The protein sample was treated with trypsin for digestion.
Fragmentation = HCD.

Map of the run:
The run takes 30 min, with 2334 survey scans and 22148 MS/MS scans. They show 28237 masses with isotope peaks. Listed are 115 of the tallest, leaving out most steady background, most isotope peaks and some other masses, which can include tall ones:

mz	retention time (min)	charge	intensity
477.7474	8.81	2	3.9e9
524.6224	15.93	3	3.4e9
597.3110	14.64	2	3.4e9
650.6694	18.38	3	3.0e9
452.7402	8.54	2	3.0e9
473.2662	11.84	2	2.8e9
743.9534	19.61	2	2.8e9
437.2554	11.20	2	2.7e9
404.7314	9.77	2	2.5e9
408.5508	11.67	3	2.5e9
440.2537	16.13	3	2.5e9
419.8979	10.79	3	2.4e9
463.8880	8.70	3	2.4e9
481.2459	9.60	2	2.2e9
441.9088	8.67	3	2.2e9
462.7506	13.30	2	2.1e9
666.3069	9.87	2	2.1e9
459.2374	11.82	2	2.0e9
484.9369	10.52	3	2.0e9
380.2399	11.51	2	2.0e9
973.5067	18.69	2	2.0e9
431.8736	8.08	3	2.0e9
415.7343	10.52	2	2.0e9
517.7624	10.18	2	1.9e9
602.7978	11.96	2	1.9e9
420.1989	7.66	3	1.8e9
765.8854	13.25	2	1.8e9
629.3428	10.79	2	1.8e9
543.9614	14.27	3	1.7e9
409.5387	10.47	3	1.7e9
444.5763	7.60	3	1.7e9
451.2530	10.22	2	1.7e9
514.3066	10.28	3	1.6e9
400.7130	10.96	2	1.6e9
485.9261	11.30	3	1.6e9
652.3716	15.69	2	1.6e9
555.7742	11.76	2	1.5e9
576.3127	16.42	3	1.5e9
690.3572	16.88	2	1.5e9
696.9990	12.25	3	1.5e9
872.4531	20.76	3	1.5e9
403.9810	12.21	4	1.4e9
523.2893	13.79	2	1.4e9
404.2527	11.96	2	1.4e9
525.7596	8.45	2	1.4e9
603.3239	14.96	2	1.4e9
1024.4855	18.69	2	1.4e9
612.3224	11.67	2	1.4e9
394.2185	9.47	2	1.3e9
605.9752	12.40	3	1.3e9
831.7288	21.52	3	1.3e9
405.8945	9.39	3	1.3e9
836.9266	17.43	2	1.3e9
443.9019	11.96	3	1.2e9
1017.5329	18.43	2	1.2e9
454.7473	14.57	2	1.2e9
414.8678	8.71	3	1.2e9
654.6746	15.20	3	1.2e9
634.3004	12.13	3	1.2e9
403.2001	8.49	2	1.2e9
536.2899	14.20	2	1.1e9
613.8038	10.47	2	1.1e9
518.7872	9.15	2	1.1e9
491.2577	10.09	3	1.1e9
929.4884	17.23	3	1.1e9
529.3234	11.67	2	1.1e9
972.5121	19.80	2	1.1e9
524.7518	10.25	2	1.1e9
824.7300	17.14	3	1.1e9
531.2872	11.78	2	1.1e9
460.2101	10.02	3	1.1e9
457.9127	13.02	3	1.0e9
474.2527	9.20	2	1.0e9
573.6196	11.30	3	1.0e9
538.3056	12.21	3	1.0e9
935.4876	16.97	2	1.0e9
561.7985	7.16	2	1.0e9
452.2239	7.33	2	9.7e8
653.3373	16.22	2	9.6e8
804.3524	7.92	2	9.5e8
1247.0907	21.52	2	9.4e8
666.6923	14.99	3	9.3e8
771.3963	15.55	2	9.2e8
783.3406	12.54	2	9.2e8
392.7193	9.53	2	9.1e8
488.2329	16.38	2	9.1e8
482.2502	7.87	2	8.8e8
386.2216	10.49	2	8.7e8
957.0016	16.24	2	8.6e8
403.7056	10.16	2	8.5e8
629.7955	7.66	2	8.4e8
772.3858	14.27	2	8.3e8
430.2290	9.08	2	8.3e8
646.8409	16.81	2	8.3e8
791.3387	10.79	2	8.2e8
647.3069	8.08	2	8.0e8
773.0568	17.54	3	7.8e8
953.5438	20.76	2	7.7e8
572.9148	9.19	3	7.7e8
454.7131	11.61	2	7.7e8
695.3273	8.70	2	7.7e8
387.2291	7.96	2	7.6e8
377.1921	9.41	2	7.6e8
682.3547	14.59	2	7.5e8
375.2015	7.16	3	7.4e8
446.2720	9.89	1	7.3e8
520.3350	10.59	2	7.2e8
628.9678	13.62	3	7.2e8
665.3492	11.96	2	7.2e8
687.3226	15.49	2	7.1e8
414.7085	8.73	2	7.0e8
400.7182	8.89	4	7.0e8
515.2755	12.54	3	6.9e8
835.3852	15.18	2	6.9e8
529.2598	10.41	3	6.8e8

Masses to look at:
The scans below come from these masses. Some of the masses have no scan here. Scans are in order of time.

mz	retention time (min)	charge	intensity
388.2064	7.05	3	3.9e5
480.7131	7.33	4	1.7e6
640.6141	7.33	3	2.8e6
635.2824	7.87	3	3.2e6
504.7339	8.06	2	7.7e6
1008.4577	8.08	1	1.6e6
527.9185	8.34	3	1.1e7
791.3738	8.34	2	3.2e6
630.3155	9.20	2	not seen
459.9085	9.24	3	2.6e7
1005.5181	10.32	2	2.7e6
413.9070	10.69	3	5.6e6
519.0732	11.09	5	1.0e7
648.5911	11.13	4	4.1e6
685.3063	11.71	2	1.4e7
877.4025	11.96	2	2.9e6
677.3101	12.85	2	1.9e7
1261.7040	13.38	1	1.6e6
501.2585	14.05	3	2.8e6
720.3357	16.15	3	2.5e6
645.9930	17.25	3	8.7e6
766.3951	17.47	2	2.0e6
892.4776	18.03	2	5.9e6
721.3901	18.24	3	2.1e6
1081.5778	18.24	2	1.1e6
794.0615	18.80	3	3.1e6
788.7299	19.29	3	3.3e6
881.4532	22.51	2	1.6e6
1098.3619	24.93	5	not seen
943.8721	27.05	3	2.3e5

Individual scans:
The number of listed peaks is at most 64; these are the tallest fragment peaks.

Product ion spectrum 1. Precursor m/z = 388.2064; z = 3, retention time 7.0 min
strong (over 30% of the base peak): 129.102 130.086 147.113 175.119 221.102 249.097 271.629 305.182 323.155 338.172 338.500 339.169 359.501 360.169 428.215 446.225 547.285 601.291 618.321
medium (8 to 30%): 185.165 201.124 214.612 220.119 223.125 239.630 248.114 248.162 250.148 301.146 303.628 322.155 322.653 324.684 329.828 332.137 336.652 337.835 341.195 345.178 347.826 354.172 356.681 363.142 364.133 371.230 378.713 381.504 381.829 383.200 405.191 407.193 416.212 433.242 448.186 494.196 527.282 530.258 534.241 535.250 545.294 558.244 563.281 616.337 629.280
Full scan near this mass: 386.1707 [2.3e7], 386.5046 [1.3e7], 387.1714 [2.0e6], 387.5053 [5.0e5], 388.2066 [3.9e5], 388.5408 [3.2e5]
Ranking:
  KTDTVANQGTK (confident)
Peak identities: 129.102 y1-H2O, 130.086 y1-NH3, 147.113 y1, 214.612 b4-H2O^2, 248.162 y2, 305.182 y3, 345.178 b3, 356.681 b7-H2O^2, 416.212 y4-NH3, 428.215 b4-H2O, 433.242 y4, 446.225 b4, 527.282 b5-H2O, 530.258 y5-NH3, 545.294 b5, 547.285 y5, 601.291 y6-NH3, 616.337 b6, 618.321 y6

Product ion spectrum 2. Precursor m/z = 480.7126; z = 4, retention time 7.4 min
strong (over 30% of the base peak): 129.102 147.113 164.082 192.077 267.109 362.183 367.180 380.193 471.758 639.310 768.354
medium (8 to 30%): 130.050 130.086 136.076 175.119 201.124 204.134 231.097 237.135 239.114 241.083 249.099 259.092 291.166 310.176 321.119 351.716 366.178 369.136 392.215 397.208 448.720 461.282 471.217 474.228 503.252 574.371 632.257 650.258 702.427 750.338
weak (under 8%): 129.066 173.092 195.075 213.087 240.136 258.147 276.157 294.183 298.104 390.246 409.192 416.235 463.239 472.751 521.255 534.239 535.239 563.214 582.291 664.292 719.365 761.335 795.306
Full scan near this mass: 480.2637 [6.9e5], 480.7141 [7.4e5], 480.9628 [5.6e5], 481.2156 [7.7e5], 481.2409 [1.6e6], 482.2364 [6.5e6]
Ranking:
  HEAEKPEM(+15.99)SENTETSGK (probable)
Peak identities: 129.102 y1-H2O, 130.086 y1-NH3, 147.113 y1, 204.134 y2, 239.114 a2, 249.099 b2-H2O, 267.109 b2, 291.166 y3, 392.215 y4, 521.255 y5

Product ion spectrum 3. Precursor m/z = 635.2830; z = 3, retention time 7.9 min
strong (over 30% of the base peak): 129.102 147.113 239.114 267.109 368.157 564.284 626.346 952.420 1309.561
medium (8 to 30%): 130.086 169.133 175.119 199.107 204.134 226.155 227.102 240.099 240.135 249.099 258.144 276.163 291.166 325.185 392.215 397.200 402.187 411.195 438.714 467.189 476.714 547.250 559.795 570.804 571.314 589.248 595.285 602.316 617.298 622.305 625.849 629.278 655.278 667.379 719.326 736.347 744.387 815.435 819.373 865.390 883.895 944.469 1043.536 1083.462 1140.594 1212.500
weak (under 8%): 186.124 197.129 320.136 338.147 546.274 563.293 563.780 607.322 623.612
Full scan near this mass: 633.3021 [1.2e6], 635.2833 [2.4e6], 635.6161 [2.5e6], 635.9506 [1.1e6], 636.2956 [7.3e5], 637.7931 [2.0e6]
Compared with scan 2, this peptide measures about 15.99 Da lighter. Recurring here: scan 2's b2, y1, y2, y3 and y4.
Ranking:
  HEAEKPEMSENTETSGK (confident)
Peak identities: 129.102 y1-H2O, 130.086 y1-NH3, 147.113 y1, 186.124 y2-H2O, 199.107 int. PE-CO, 204.134 y2, 226.155 int. KP, 227.102 int. PE, 239.114 a2, 240.135 int. EK-H2O, 249.099 b2-H2O, 258.144 int. EK, 267.109 b2, 291.166 y3, 320.136 b3-H2O, 338.147 b3, 392.215 y4, 402.187 b7-H2O^2, 411.195 b7^2, 467.189 b4, 476.714 b8^2, 595.285 b5, 622.305 y6, 629.278 p-H2O^3, 655.278 y12^2, 719.326 y13^2, 736.347 y7, 819.373 y15^2, 865.390 y8, 883.895 y16^2, 952.420 b8, 1083.462 y10, 1212.500 y11, 1309.561 y12

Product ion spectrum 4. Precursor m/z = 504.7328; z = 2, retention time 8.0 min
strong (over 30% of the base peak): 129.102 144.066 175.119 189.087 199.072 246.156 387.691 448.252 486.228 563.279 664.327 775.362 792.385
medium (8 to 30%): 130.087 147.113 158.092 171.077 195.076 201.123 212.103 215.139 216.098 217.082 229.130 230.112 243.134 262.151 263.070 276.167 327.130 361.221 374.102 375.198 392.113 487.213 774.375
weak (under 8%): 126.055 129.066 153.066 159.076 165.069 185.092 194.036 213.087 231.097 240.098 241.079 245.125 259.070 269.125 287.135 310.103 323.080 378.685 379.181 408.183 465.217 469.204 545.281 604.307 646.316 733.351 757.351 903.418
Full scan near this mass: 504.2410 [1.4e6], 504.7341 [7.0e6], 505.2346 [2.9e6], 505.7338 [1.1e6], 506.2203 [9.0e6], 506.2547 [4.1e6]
Ranking:
  DTQTDSVSR (confident)
Peak identities: 158.092 y1-NH3, 175.119 y1, 189.087 a2, 199.072 b2-H2O, 212.103 int. TQ-H2O, 217.082 b2, 230.112 int. TQ, 245.125 y2-NH3, 262.151 y2, 327.130 b3-H2O, 361.221 y3, 387.691 y7-H2O^2, 448.252 y4, 563.279 y5, 646.316 y6-H2O, 664.327 y6, 774.375 y7-H2O, 775.362 y7-NH3, 792.385 y7

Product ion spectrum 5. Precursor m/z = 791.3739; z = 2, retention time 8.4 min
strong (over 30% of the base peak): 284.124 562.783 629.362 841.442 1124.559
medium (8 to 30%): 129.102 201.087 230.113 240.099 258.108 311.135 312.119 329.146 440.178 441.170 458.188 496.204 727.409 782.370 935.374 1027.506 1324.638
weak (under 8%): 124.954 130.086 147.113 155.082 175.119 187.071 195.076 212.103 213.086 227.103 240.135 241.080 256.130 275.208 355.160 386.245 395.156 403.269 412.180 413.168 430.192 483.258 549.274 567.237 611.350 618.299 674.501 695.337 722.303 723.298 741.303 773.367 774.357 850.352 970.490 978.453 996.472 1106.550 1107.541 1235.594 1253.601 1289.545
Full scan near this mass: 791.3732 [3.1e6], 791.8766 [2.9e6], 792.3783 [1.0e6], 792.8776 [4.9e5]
Ranking:
  QEAEPGEPDPEQKK (confident)
Peak identities: 129.102 y1-H2O, 130.086 y1-NH3, 147.113 y1, 155.082 int. PG, 187.071 int. GE, 201.087 int. EA, 213.086 int. PD, 227.103 int. EP, 230.113 a2, 240.099 b2-H2O, 241.080 b2-NH3, 258.108 b2, 275.208 y2, 284.124 int. EPG, 311.135 b3-H2O, 312.119 b3-NH3, 329.146 b3, 355.160 int. PEQ, 403.269 y3, 413.168 int. EPGE, 430.192 a4, 440.178 b4-H2O, 458.188 b4, 483.258 int. PEQK, 496.204 int. PGEPD, 562.783 y10^2, 567.237 int. PDPEQ, 611.350 y5-H2O, 618.299 y11-H2O^2, 629.362 y5, 695.337 int. PDPEQK, 723.298 b7-H2O, 741.303 b7, 782.370 p-H2O^2, 841.442 y7, 935.374 b9-H2O, 970.490 y8, 1027.506 y9, 1106.550 y10-H2O, 1107.541 y10-NH3, 1124.559 y10, 1235.594 y11-H2O, 1253.601 y11, 1324.638 y12

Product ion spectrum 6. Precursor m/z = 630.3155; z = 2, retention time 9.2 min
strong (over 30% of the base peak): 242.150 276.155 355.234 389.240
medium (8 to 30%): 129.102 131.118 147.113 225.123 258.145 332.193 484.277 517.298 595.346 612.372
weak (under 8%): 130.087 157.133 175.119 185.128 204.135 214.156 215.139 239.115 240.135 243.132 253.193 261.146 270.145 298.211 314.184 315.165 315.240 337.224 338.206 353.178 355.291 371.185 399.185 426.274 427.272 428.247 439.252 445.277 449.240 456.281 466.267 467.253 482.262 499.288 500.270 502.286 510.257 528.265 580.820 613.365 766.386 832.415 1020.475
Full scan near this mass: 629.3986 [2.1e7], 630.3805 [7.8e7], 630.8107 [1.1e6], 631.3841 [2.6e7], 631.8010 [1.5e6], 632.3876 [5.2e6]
Ranking: unknown

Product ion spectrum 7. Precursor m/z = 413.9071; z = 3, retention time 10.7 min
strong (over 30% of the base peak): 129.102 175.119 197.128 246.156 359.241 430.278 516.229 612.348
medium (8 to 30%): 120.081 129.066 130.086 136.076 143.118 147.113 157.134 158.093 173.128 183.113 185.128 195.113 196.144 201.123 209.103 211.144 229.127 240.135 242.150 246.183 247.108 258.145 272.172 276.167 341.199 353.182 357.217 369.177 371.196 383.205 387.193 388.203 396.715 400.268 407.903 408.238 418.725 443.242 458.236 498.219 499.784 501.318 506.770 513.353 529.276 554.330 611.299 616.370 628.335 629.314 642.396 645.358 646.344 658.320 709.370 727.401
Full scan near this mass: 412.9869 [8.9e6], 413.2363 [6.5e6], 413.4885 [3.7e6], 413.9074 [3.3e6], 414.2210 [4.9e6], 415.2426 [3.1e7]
Ranking:
  QIINEELKPR (confident)
Peak identities: 158.093 y1-NH3, 175.119 y1, 242.150 b2, 272.172 y2, 400.268 y3, 407.903 p-H2O^3, 408.238 p-NH3^3, 443.242 y7^2, 499.784 y8^2, 513.353 y4, 642.396 y5

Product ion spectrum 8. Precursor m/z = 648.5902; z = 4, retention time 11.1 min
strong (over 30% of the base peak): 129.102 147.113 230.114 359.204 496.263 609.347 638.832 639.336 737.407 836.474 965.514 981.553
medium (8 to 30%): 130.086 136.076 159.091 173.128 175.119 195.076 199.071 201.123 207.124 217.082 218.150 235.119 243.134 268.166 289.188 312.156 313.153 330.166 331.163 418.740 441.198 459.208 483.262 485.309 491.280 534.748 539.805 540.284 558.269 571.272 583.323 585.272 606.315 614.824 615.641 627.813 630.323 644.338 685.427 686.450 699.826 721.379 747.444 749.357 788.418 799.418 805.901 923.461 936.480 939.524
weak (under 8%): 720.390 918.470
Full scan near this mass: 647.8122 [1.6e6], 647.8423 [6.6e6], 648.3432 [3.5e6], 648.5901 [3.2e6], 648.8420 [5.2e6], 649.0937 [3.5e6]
Ranking:
  TQTVHSTYSHQQVIPHVYPVAAK (confident)
Peak identities: 129.102 y1-H2O, 130.086 y1-NH3, 136.076 immonium Y, 147.113 y1, 201.123 y2-NH3, 218.150 y2, 230.114 b2, 268.166 int. PVA, 289.188 y3, 313.153 b3-H2O, 331.163 b3, 485.309 y5, 491.280 y9^2, 615.641 b16^3, 644.338 p-NH3^4, 699.826 b12^2, 721.379 y19^3, 747.444 y7, 749.357 b13^2, 805.901 b14^2, 981.553 y9

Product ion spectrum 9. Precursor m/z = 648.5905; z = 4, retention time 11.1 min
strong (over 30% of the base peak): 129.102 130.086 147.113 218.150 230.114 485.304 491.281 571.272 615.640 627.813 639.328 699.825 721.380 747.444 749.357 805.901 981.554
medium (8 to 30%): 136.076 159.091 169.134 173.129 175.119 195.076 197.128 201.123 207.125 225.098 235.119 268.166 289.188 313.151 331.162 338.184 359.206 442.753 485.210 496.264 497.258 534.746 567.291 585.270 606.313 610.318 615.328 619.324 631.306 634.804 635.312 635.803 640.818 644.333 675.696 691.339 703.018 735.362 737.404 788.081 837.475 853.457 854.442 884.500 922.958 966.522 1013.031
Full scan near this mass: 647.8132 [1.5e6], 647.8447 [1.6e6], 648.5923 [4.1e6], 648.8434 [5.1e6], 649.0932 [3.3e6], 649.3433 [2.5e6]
Same precursor as scan 8 and at about the same time. Shared peaks include scan 8's y1, y2, y3, y5, y7, y9, y9^2 and y19^3.
Ranking:
  TQTVHSTYSHQQVIPHVYPVAAK (confident)
Peak identities: 129.102 y1-H2O, 130.086 y1-NH3, 136.076 immonium Y, 147.113 y1, 169.134 int. PV-CO, 197.128 int. PV, 201.123 y2-NH3, 207.125 int. PH-CO, 218.150 y2, 225.098 int. HS, 230.114 b2, 235.119 int. PH, 268.166 int. PVA, 289.188 y3, 313.151 b3-H2O, 331.162 b3, 338.184 int. TVH, 442.753 y8^2, 485.304 y5, 491.281 y9^2, 567.291 b5, 615.640 b16^3, 644.333 p-NH3^4, 675.696 y18^3, 699.825 b12^2, 703.018 b18^3, 721.380 y19^3, 735.362 b19^3, 747.444 y7, 749.357 b13^2, 788.081 y21^3, 805.901 b14^2, 884.500 y8, 922.958 b16^2, 981.554 y9, 1013.031 y18^2

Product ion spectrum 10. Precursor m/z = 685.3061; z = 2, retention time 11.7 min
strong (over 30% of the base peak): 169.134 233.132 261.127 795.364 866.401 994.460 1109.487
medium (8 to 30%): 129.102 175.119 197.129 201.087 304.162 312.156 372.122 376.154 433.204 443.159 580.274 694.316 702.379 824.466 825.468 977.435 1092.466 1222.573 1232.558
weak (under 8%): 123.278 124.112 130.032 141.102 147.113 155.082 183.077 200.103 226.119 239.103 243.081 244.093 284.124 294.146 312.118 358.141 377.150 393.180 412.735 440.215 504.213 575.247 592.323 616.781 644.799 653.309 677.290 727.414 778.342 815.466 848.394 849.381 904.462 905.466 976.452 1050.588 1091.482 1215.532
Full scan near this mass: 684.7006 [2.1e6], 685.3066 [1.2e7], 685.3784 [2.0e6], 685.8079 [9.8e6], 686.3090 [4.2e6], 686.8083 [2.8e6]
Ranking:
  M(+15.99)LDQATNFEER (confident)
Peak identities: 175.119 y1, 197.129 b2-CH4SO, 200.103 int. QA, 233.132 a2, 244.093 int. DQ, 261.127 b2, 304.162 y2, 312.156 b3-CH4SO, 358.141 b3-H2O, 376.154 b3, 433.204 y3, 440.215 b4-CH4SO, 504.213 b4, 575.247 b5, 580.274 y4, 653.309 p-CH4SO^2, 677.290 y5-NH3, 694.316 y5, 778.342 y6-NH3, 795.364 y6, 848.394 y7-H2O, 849.381 y7-NH3, 866.401 y7, 976.452 y8-H2O, 977.435 y8-NH3, 994.460 y8, 1091.482 y9-H2O, 1092.466 y9-NH3, 1109.487 y9, 1222.573 y10

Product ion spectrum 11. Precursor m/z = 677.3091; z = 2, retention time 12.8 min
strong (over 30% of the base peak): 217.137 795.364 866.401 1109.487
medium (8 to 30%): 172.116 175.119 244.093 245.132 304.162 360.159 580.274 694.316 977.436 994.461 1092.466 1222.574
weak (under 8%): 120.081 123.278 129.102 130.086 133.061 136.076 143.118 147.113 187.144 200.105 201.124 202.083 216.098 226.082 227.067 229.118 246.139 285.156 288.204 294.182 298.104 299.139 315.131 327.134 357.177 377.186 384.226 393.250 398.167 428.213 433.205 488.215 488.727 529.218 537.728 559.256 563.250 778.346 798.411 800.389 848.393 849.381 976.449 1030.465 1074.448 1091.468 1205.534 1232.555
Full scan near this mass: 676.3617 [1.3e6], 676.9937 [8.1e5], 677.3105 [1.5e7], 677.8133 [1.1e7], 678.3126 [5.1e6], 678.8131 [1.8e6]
Compared with scan 10, this peptide measures about 15.99 Da lighter. The peaks in common include scan 10's y3, y4, y5, y6, y7, y8, y9 and y10. Shifted by that mass: scan 10's b2 to 245.132, b3 to 360.159, b4 to 488.215, b5 to 559.256.
Ranking:
  MLDQATNFEER (confident)
Peak identities: 120.081 immonium F, 175.119 y1, 200.105 int. QA, 201.124 int. LD-CO, 216.098 int. TN, 217.137 a2, 229.118 int. LD, 244.093 int. DQ, 245.132 b2, 304.162 y2, 315.131 int. DQA, 357.177 int. LDQ, 360.159 b3, 428.213 int. LDQA, 433.205 y3, 488.215 b4, 488.727 y8-H2O^2, 559.256 b5, 563.250 y4-NH3, 580.274 y4, 694.316 y5, 795.364 y6, 848.393 y7-H2O, 849.381 y7-NH3, 866.401 y7, 976.449 y8-H2O, 977.436 y8-NH3, 994.461 y8, 1091.468 y9-H2O, 1092.466 y9-NH3, 1109.487 y9, 1205.534 y10-NH3, 1222.574 y10

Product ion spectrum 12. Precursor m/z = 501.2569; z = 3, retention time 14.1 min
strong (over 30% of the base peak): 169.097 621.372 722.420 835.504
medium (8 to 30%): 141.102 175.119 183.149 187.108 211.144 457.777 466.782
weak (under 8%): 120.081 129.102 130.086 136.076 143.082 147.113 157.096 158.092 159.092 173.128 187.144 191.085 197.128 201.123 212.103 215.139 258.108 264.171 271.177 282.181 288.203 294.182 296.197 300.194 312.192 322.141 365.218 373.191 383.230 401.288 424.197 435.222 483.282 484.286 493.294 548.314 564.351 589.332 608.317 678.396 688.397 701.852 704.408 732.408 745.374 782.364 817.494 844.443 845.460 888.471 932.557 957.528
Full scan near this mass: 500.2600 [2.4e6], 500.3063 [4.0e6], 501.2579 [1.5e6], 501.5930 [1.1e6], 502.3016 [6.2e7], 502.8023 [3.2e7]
Ranking:
  VGMEQLVHNATFR (probable)
Peak identities: 120.081 immonium F, 129.102 a2, 157.096 b2, 158.092 y1-NH3, 175.119 y1, 373.191 y6^2, 608.317 y5, 701.852 y12^2, 745.374 y6, 844.443 y7, 957.528 y8

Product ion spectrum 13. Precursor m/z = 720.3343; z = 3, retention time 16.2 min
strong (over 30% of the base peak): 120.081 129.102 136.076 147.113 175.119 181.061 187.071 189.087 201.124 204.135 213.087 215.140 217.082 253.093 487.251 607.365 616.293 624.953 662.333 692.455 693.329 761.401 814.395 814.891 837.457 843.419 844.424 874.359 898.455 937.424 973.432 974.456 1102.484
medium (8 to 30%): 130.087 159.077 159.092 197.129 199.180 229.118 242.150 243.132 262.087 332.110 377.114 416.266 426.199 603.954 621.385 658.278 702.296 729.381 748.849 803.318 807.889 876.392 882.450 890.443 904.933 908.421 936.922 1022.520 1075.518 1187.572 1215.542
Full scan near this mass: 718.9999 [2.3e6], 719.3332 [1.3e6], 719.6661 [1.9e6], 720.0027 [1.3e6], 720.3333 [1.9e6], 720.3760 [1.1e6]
Ranking:
  SEDSILEN(+0.98)GTDVHVMDLQR (probable)
Peak identities: 175.119 y1, 189.087 a2, 217.082 b2, 332.110 b3, 416.266 y3, 662.333 y5, 693.329 y12^2, 748.849 y13-H2O^2, 761.401 y6, 814.395 y14^2, 814.891 y14^2 iso1, 898.455 y7

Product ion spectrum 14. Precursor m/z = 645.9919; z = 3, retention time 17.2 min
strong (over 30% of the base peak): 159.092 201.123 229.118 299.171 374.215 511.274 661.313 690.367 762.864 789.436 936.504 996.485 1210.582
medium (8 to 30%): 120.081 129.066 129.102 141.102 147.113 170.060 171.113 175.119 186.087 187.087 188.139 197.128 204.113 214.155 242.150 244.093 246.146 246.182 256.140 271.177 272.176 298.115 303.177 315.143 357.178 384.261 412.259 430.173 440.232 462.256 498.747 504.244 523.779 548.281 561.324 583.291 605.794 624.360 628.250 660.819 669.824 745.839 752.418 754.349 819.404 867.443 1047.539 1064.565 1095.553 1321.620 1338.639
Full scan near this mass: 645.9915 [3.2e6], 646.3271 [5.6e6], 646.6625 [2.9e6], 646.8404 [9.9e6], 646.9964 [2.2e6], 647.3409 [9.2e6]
Ranking:
  LGQLWQDVEDQLHAQR (confident)
Peak identities: 159.092 immonium W, 171.113 b2, 175.119 y1, 186.087 int. GQ, 214.155 int. QL-CO, 242.150 int. QL, 244.093 int. QD, 256.140 y4^2, 271.177 a3, 299.171 b3, 303.177 y2, 315.143 int. WQ, 374.215 y3, 384.261 a4, 412.259 b4, 430.173 int. WQD, 498.747 y8^2, 511.274 y4, 548.281 y9^2, 605.794 y10^2, 624.360 y5, 660.819 y11-H2O^2, 661.313 y11-NH3^2, 669.824 y11^2, 752.418 y6, 754.349 y12-NH3^2, 762.864 y12^2, 819.404 y13^2, 867.443 y7, 996.485 y8, 1095.553 y9, 1210.582 y10, 1321.620 y11-NH3, 1338.639 y11
Apparently also in the isolation window: DLQFVEVTDVK [z=2] - 147.113 y1, 229.118 b2, 246.182 y2, 357.178 b3, 462.256 y4, 504.244 b4, 561.324 y5, 690.367 y6, 789.436 y7, 936.504 y8, 1064.565 y9

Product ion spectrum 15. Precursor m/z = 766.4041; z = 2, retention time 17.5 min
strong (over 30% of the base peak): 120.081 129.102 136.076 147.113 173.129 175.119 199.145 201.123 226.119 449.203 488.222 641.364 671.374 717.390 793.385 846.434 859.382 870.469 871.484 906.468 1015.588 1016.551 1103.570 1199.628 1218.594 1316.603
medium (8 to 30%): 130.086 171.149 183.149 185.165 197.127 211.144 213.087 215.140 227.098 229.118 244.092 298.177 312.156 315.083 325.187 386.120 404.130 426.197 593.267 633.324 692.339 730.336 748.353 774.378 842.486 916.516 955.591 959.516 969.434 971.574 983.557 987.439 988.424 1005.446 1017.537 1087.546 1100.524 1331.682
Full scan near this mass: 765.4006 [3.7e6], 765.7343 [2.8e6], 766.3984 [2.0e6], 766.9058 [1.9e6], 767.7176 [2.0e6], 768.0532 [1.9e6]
Ranking:
  SLLDSGLETAQELR (confident)
Peak identities: 173.129 a2, 175.119 y1, 201.123 b2, 717.390 y6, 846.434 y7, 959.516 y8, 1103.570 y10, 1218.594 y11, 1331.682 y12

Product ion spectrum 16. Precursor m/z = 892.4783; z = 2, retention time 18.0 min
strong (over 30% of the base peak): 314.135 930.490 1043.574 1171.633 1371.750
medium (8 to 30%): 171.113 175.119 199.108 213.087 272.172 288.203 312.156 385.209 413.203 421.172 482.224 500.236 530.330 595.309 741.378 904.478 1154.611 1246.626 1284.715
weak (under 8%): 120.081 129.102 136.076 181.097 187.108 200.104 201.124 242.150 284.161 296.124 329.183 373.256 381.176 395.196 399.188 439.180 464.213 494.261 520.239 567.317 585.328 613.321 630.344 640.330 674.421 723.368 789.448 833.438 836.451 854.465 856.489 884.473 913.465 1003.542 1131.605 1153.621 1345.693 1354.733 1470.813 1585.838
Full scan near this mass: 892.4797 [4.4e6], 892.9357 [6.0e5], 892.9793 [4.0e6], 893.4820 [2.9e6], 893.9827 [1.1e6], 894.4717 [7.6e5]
Ranking:
  TPDVSIQLPSTDLEIR (confident)
Peak identities: 171.113 a2, 175.119 y1, 181.097 b2-H2O, 187.108 int. VS, 199.108 b2, 201.124 int. SI, 213.087 int. PD, 242.150 int. IQ, 288.203 y2, 296.124 b3-H2O, 312.156 int. PDV, 314.135 b3, 329.183 int. SIQ, 385.209 a4, 395.196 b4-H2O, 399.188 int. PDVS, 413.203 b4, 482.224 b5-H2O, 500.236 b5, 530.330 y4, 585.328 a6, 595.309 b6-H2O, 613.321 b6, 640.330 int. PDVSIQ, 723.368 b7-H2O, 741.378 b7, 833.438 y7, 836.451 b8-H2O, 854.465 b8, 913.465 y8-NH3, 930.490 y8, 1043.574 y9, 1153.621 y10-H2O, 1154.611 y10-NH3, 1171.633 y10, 1284.715 y11, 1354.733 y12-NH3, 1371.750 y12, 1470.813 y13, 1585.838 y14

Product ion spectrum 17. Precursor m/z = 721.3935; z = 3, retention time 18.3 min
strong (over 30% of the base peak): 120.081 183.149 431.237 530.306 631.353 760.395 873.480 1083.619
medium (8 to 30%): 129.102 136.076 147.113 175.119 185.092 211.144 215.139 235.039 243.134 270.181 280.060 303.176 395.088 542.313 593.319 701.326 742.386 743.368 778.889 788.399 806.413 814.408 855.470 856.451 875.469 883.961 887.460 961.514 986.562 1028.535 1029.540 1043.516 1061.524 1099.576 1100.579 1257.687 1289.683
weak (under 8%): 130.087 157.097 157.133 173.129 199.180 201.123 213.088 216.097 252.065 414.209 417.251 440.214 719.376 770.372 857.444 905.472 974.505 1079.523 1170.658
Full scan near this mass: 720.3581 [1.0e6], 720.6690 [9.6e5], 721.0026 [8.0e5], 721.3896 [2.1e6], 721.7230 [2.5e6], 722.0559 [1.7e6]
Ranking:
  VGIFSSQSVSSPLLETVQQR (probable)
Peak identities: 120.081 immonium F, 129.102 a2, 157.097 b2, 173.129 int. TV-CO, 175.119 y1, 183.149 int. PL-CO, 185.092 int. SP, 201.123 int. TV, 211.144 int. PL, 215.139 int. LE-CO, 216.097 int. SQ, 243.134 int. LE, 270.181 b3, 303.176 y2, 414.209 y3-NH3, 417.251 b4, 431.237 y3, 530.306 y4, 542.313 y9^2, 631.353 y5, 719.376 b7, 742.386 y6-H2O, 743.368 y6-NH3, 760.395 y6, 788.399 b8-H2O, 806.413 b8, 855.470 y7-H2O, 856.451 y7-NH3, 873.480 y7, 887.460 b9-H2O, 905.472 b9, 974.505 b10-H2O, 986.562 y8, 1061.524 b11-H2O, 1083.619 y9, 1170.658 y10, 1257.687 y11, 1289.683 b13

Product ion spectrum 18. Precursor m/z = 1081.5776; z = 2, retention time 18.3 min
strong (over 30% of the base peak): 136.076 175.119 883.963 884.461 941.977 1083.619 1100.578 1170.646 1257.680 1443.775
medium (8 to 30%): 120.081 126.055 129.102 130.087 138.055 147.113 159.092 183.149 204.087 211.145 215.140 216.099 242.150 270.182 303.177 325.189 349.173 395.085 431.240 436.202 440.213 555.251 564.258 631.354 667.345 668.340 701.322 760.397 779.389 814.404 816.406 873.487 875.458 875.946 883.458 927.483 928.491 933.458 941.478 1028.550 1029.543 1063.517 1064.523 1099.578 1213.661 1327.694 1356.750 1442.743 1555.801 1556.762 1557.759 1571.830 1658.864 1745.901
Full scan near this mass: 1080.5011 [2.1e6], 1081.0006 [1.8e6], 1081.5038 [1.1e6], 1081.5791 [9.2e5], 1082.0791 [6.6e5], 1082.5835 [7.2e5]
The same neutral mass as scan 17, at another charge and at about the same time. The peaks in common include that scan's y2, y3, y5, y6, y7, y9, y10 and y11.
Ranking:
  VGIFSSQSVSSPLLETVQQR (confident)
Peak identities: 120.081 immonium F, 129.102 a2, 175.119 y1, 183.149 int. PL-CO, 211.145 int. PL, 216.099 int. SQ, 270.182 b3, 303.177 y2, 431.240 y3, 631.354 y5, 760.397 y6, 873.487 y7, 1083.619 y9, 1170.646 y10, 1257.680 y11, 1356.750 y12, 1443.775 y13, 1571.830 y14, 1658.864 y15, 1745.901 y16

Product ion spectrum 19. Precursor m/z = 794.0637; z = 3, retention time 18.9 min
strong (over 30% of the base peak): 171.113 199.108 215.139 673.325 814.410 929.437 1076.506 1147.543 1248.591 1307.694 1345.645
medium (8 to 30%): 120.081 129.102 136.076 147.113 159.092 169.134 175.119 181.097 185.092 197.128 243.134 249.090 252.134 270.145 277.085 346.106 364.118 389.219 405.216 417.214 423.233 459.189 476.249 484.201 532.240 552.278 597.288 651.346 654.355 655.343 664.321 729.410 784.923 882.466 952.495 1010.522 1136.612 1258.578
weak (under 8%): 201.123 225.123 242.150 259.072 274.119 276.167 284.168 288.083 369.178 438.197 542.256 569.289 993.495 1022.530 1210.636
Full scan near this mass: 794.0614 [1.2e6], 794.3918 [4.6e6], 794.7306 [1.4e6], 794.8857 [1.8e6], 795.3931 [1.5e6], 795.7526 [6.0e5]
Ranking:
  M(+15.99)ESLPVGDDLPSLQNLLEEHK (confident)
Peak identities: 129.102 y1-H2O, 147.113 y1, 249.090 a2, 259.072 b2-H2O, 277.085 b2, 284.168 y2, 288.083 int. GDD, 346.106 b3-H2O, 364.118 b3, 369.178 int. PVGD, 459.189 b4-H2O, 484.201 int. PVGDD, 542.256 y4, 597.288 int. PVGDDL, 654.355 y11^2, 655.343 y5, 673.325 b6, 882.466 y7, 952.495 y17^2, 993.495 y8-NH3, 1010.522 y8, 1210.636 y10, 1307.694 y11

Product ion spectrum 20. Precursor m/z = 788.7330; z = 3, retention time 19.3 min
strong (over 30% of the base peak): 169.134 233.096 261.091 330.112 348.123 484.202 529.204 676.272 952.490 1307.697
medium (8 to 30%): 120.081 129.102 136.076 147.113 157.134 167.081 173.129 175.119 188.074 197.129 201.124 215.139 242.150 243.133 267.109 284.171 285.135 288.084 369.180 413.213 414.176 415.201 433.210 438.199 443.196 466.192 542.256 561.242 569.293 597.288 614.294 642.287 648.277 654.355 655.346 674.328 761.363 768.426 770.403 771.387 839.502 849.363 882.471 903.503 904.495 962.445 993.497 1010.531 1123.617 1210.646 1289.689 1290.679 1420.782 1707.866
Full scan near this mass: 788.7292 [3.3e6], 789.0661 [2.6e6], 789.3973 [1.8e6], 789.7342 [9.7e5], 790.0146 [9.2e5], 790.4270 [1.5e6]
Compared with scan 19, this peptide measures about 15.99 Da lighter. Shared peaks include that scan's y4, y5, y7, y8, y10, y11, y11^2 and y17^2. Shifted by that mass: that scan's b2 to 261.091, b3 to 348.123.
Ranking:
  MESLPVGDDLPSLQNLLEEHK (confident)
Peak identities: 129.102 y1-H2O, 147.113 y1, 169.134 int. PV-CO, 173.129 int. SL-CO, 197.129 int. PV, 201.124 int. SL, 215.139 int. LE-CO, 233.096 a2, 242.150 int. LQ, 243.133 int. LE, 261.091 b2, 267.109 int. EH, 284.171 y2, 288.084 int. GDD, 330.112 b3-H2O, 348.123 b3, 369.180 int. PVGD, 413.213 y3, 443.196 b4-H2O, 484.202 int. PVGDD, 542.256 y4, 597.288 int. PVGDDL, 654.355 y11^2, 655.346 y5, 768.426 y6, 882.471 y7, 952.490 y17^2, 993.497 y8-NH3, 1010.531 y8, 1123.617 y9, 1210.646 y10, 1289.689 y11-H2O, 1290.679 y11-NH3, 1307.697 y11, 1420.782 y12, 1707.866 y15

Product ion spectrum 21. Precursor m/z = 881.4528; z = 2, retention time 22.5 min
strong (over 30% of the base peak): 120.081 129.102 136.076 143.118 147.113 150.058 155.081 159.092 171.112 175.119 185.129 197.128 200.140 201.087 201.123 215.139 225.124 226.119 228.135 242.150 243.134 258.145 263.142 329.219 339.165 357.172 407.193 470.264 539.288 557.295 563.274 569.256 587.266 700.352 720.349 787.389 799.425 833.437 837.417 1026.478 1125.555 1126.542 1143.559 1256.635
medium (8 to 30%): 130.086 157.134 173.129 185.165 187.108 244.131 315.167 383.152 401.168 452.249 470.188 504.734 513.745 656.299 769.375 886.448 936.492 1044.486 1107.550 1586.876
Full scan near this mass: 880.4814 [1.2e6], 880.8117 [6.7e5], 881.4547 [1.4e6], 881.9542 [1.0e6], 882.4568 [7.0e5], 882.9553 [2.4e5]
Ranking:
  EINLSPDSTSVIVSGLM (confident)
Peak identities: 150.058 y1, 215.139 a2, 225.124 b2-H2O, 226.119 int. VSG-H2O, 243.134 b2, 244.131 int. VSG, 258.145 int. SGL, 263.142 y2, 315.167 int. NLS, 339.165 b3-H2O, 357.172 b3, 401.168 int. PDST, 407.193 y4, 452.249 b4-H2O, 470.264 b4, 539.288 b5-H2O, 557.295 b5, 587.266 int. PDSTSV, 769.375 b7, 1026.478 b10-H2O, 1044.486 b10, 1125.555 b11-H2O, 1126.542 b11-NH3, 1143.559 b11, 1256.635 b12

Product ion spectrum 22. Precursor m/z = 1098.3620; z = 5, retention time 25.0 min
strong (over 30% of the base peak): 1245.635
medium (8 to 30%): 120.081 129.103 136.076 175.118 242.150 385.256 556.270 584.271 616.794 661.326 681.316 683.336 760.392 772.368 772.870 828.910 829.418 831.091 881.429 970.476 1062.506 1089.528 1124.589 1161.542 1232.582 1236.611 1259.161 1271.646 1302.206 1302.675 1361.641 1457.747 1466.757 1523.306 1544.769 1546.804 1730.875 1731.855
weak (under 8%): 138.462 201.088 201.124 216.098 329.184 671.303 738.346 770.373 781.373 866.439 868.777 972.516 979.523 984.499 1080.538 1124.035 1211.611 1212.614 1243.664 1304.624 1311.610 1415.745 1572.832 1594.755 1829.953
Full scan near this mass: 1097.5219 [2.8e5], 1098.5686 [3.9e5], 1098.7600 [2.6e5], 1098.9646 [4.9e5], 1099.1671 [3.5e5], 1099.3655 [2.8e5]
Ranking: no reliable match

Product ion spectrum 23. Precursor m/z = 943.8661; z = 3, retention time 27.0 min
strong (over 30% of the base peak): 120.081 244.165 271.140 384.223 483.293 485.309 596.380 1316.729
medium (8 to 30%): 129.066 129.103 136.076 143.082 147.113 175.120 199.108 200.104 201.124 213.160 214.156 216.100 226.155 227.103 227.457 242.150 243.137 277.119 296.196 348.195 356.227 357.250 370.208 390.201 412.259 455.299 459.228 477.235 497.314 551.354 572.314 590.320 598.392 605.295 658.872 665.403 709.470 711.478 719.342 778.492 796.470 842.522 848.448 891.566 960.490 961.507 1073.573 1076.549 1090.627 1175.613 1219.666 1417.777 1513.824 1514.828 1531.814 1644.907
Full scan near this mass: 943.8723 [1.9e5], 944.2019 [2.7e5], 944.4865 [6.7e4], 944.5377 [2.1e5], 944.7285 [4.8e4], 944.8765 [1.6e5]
Ranking:
  AAQIVLISLFELNTPEFTMLLGALPK (confident)
Peak identities: 120.081 immonium F, 129.066 int. GA, 129.103 y1-H2O, 143.082 b2, 147.113 y1, 199.108 int. TP, 200.104 int. AQ, 201.124 int. IS, 213.160 int. IV, 214.156 int. QI-CO, 216.100 int. NT, 226.155 y2-H2O, 227.103 int. PE, 242.150 int. QI, 244.165 y2, 271.140 b3, 277.119 int. FE, 348.195 int. SLF, 356.227 a4, 357.250 y3, 384.223 b4, 390.201 int. LFE, 412.259 int. AQIV, 455.299 a5, 477.235 int. SLFE, 483.293 b5, 485.309 y5, 596.380 b6, 598.392 y6, 658.872 y12^2, 711.478 y7, 719.342 int. PEFTML, 842.522 y8, 891.566 b9-H2O, 1090.627 y10, 1219.666 y11, 1316.729 y12, 1417.777 y13, 1531.814 y14, 1644.907 y15

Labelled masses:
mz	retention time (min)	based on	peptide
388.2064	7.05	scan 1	KTDTVANQGTK
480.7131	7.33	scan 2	HEAEKPEM(+15.99)SENTETSGK
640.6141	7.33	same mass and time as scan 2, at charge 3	HEAEKPEM(+15.99)SENTETSGK
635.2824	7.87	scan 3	HEAEKPEMSENTETSGK
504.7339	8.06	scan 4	DTQTDSVSR
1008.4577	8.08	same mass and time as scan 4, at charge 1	DTQTDSVSR
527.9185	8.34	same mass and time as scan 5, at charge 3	QEAEPGEPDPEQKK
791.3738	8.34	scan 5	QEAEPGEPDPEQKK
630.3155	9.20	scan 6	unknown
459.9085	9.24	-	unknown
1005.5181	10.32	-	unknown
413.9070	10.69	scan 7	QIINEELKPR
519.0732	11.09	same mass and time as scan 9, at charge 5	TQTVHSTYSHQQVIPHVYPVAAK
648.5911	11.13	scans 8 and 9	TQTVHSTYSHQQVIPHVYPVAAK
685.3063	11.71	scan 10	M(+15.99)LDQATNFEER
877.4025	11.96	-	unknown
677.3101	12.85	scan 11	MLDQATNFEER
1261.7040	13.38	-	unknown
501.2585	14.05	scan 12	VGMEQLVHNATFR
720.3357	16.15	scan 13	SEDSILEN(+0.98)GTDVHVMDLQR
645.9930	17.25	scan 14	LGQLWQDVEDQLHAQR
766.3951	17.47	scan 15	SLLDSGLETAQELR
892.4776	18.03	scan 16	TPDVSIQLPSTDLEIR
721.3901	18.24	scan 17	VGIFSSQSVSSPLLETVQQR
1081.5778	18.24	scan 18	VGIFSSQSVSSPLLETVQQR
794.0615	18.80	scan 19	M(+15.99)ESLPVGDDLPSLQNLLEEHK
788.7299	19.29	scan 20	MESLPVGDDLPSLQNLLEEHK
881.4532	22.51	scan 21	EINLSPDSTSVIVSGLM
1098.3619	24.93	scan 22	unknown
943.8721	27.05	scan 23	AAQIVLISLFELNTPEFTMLLGALPK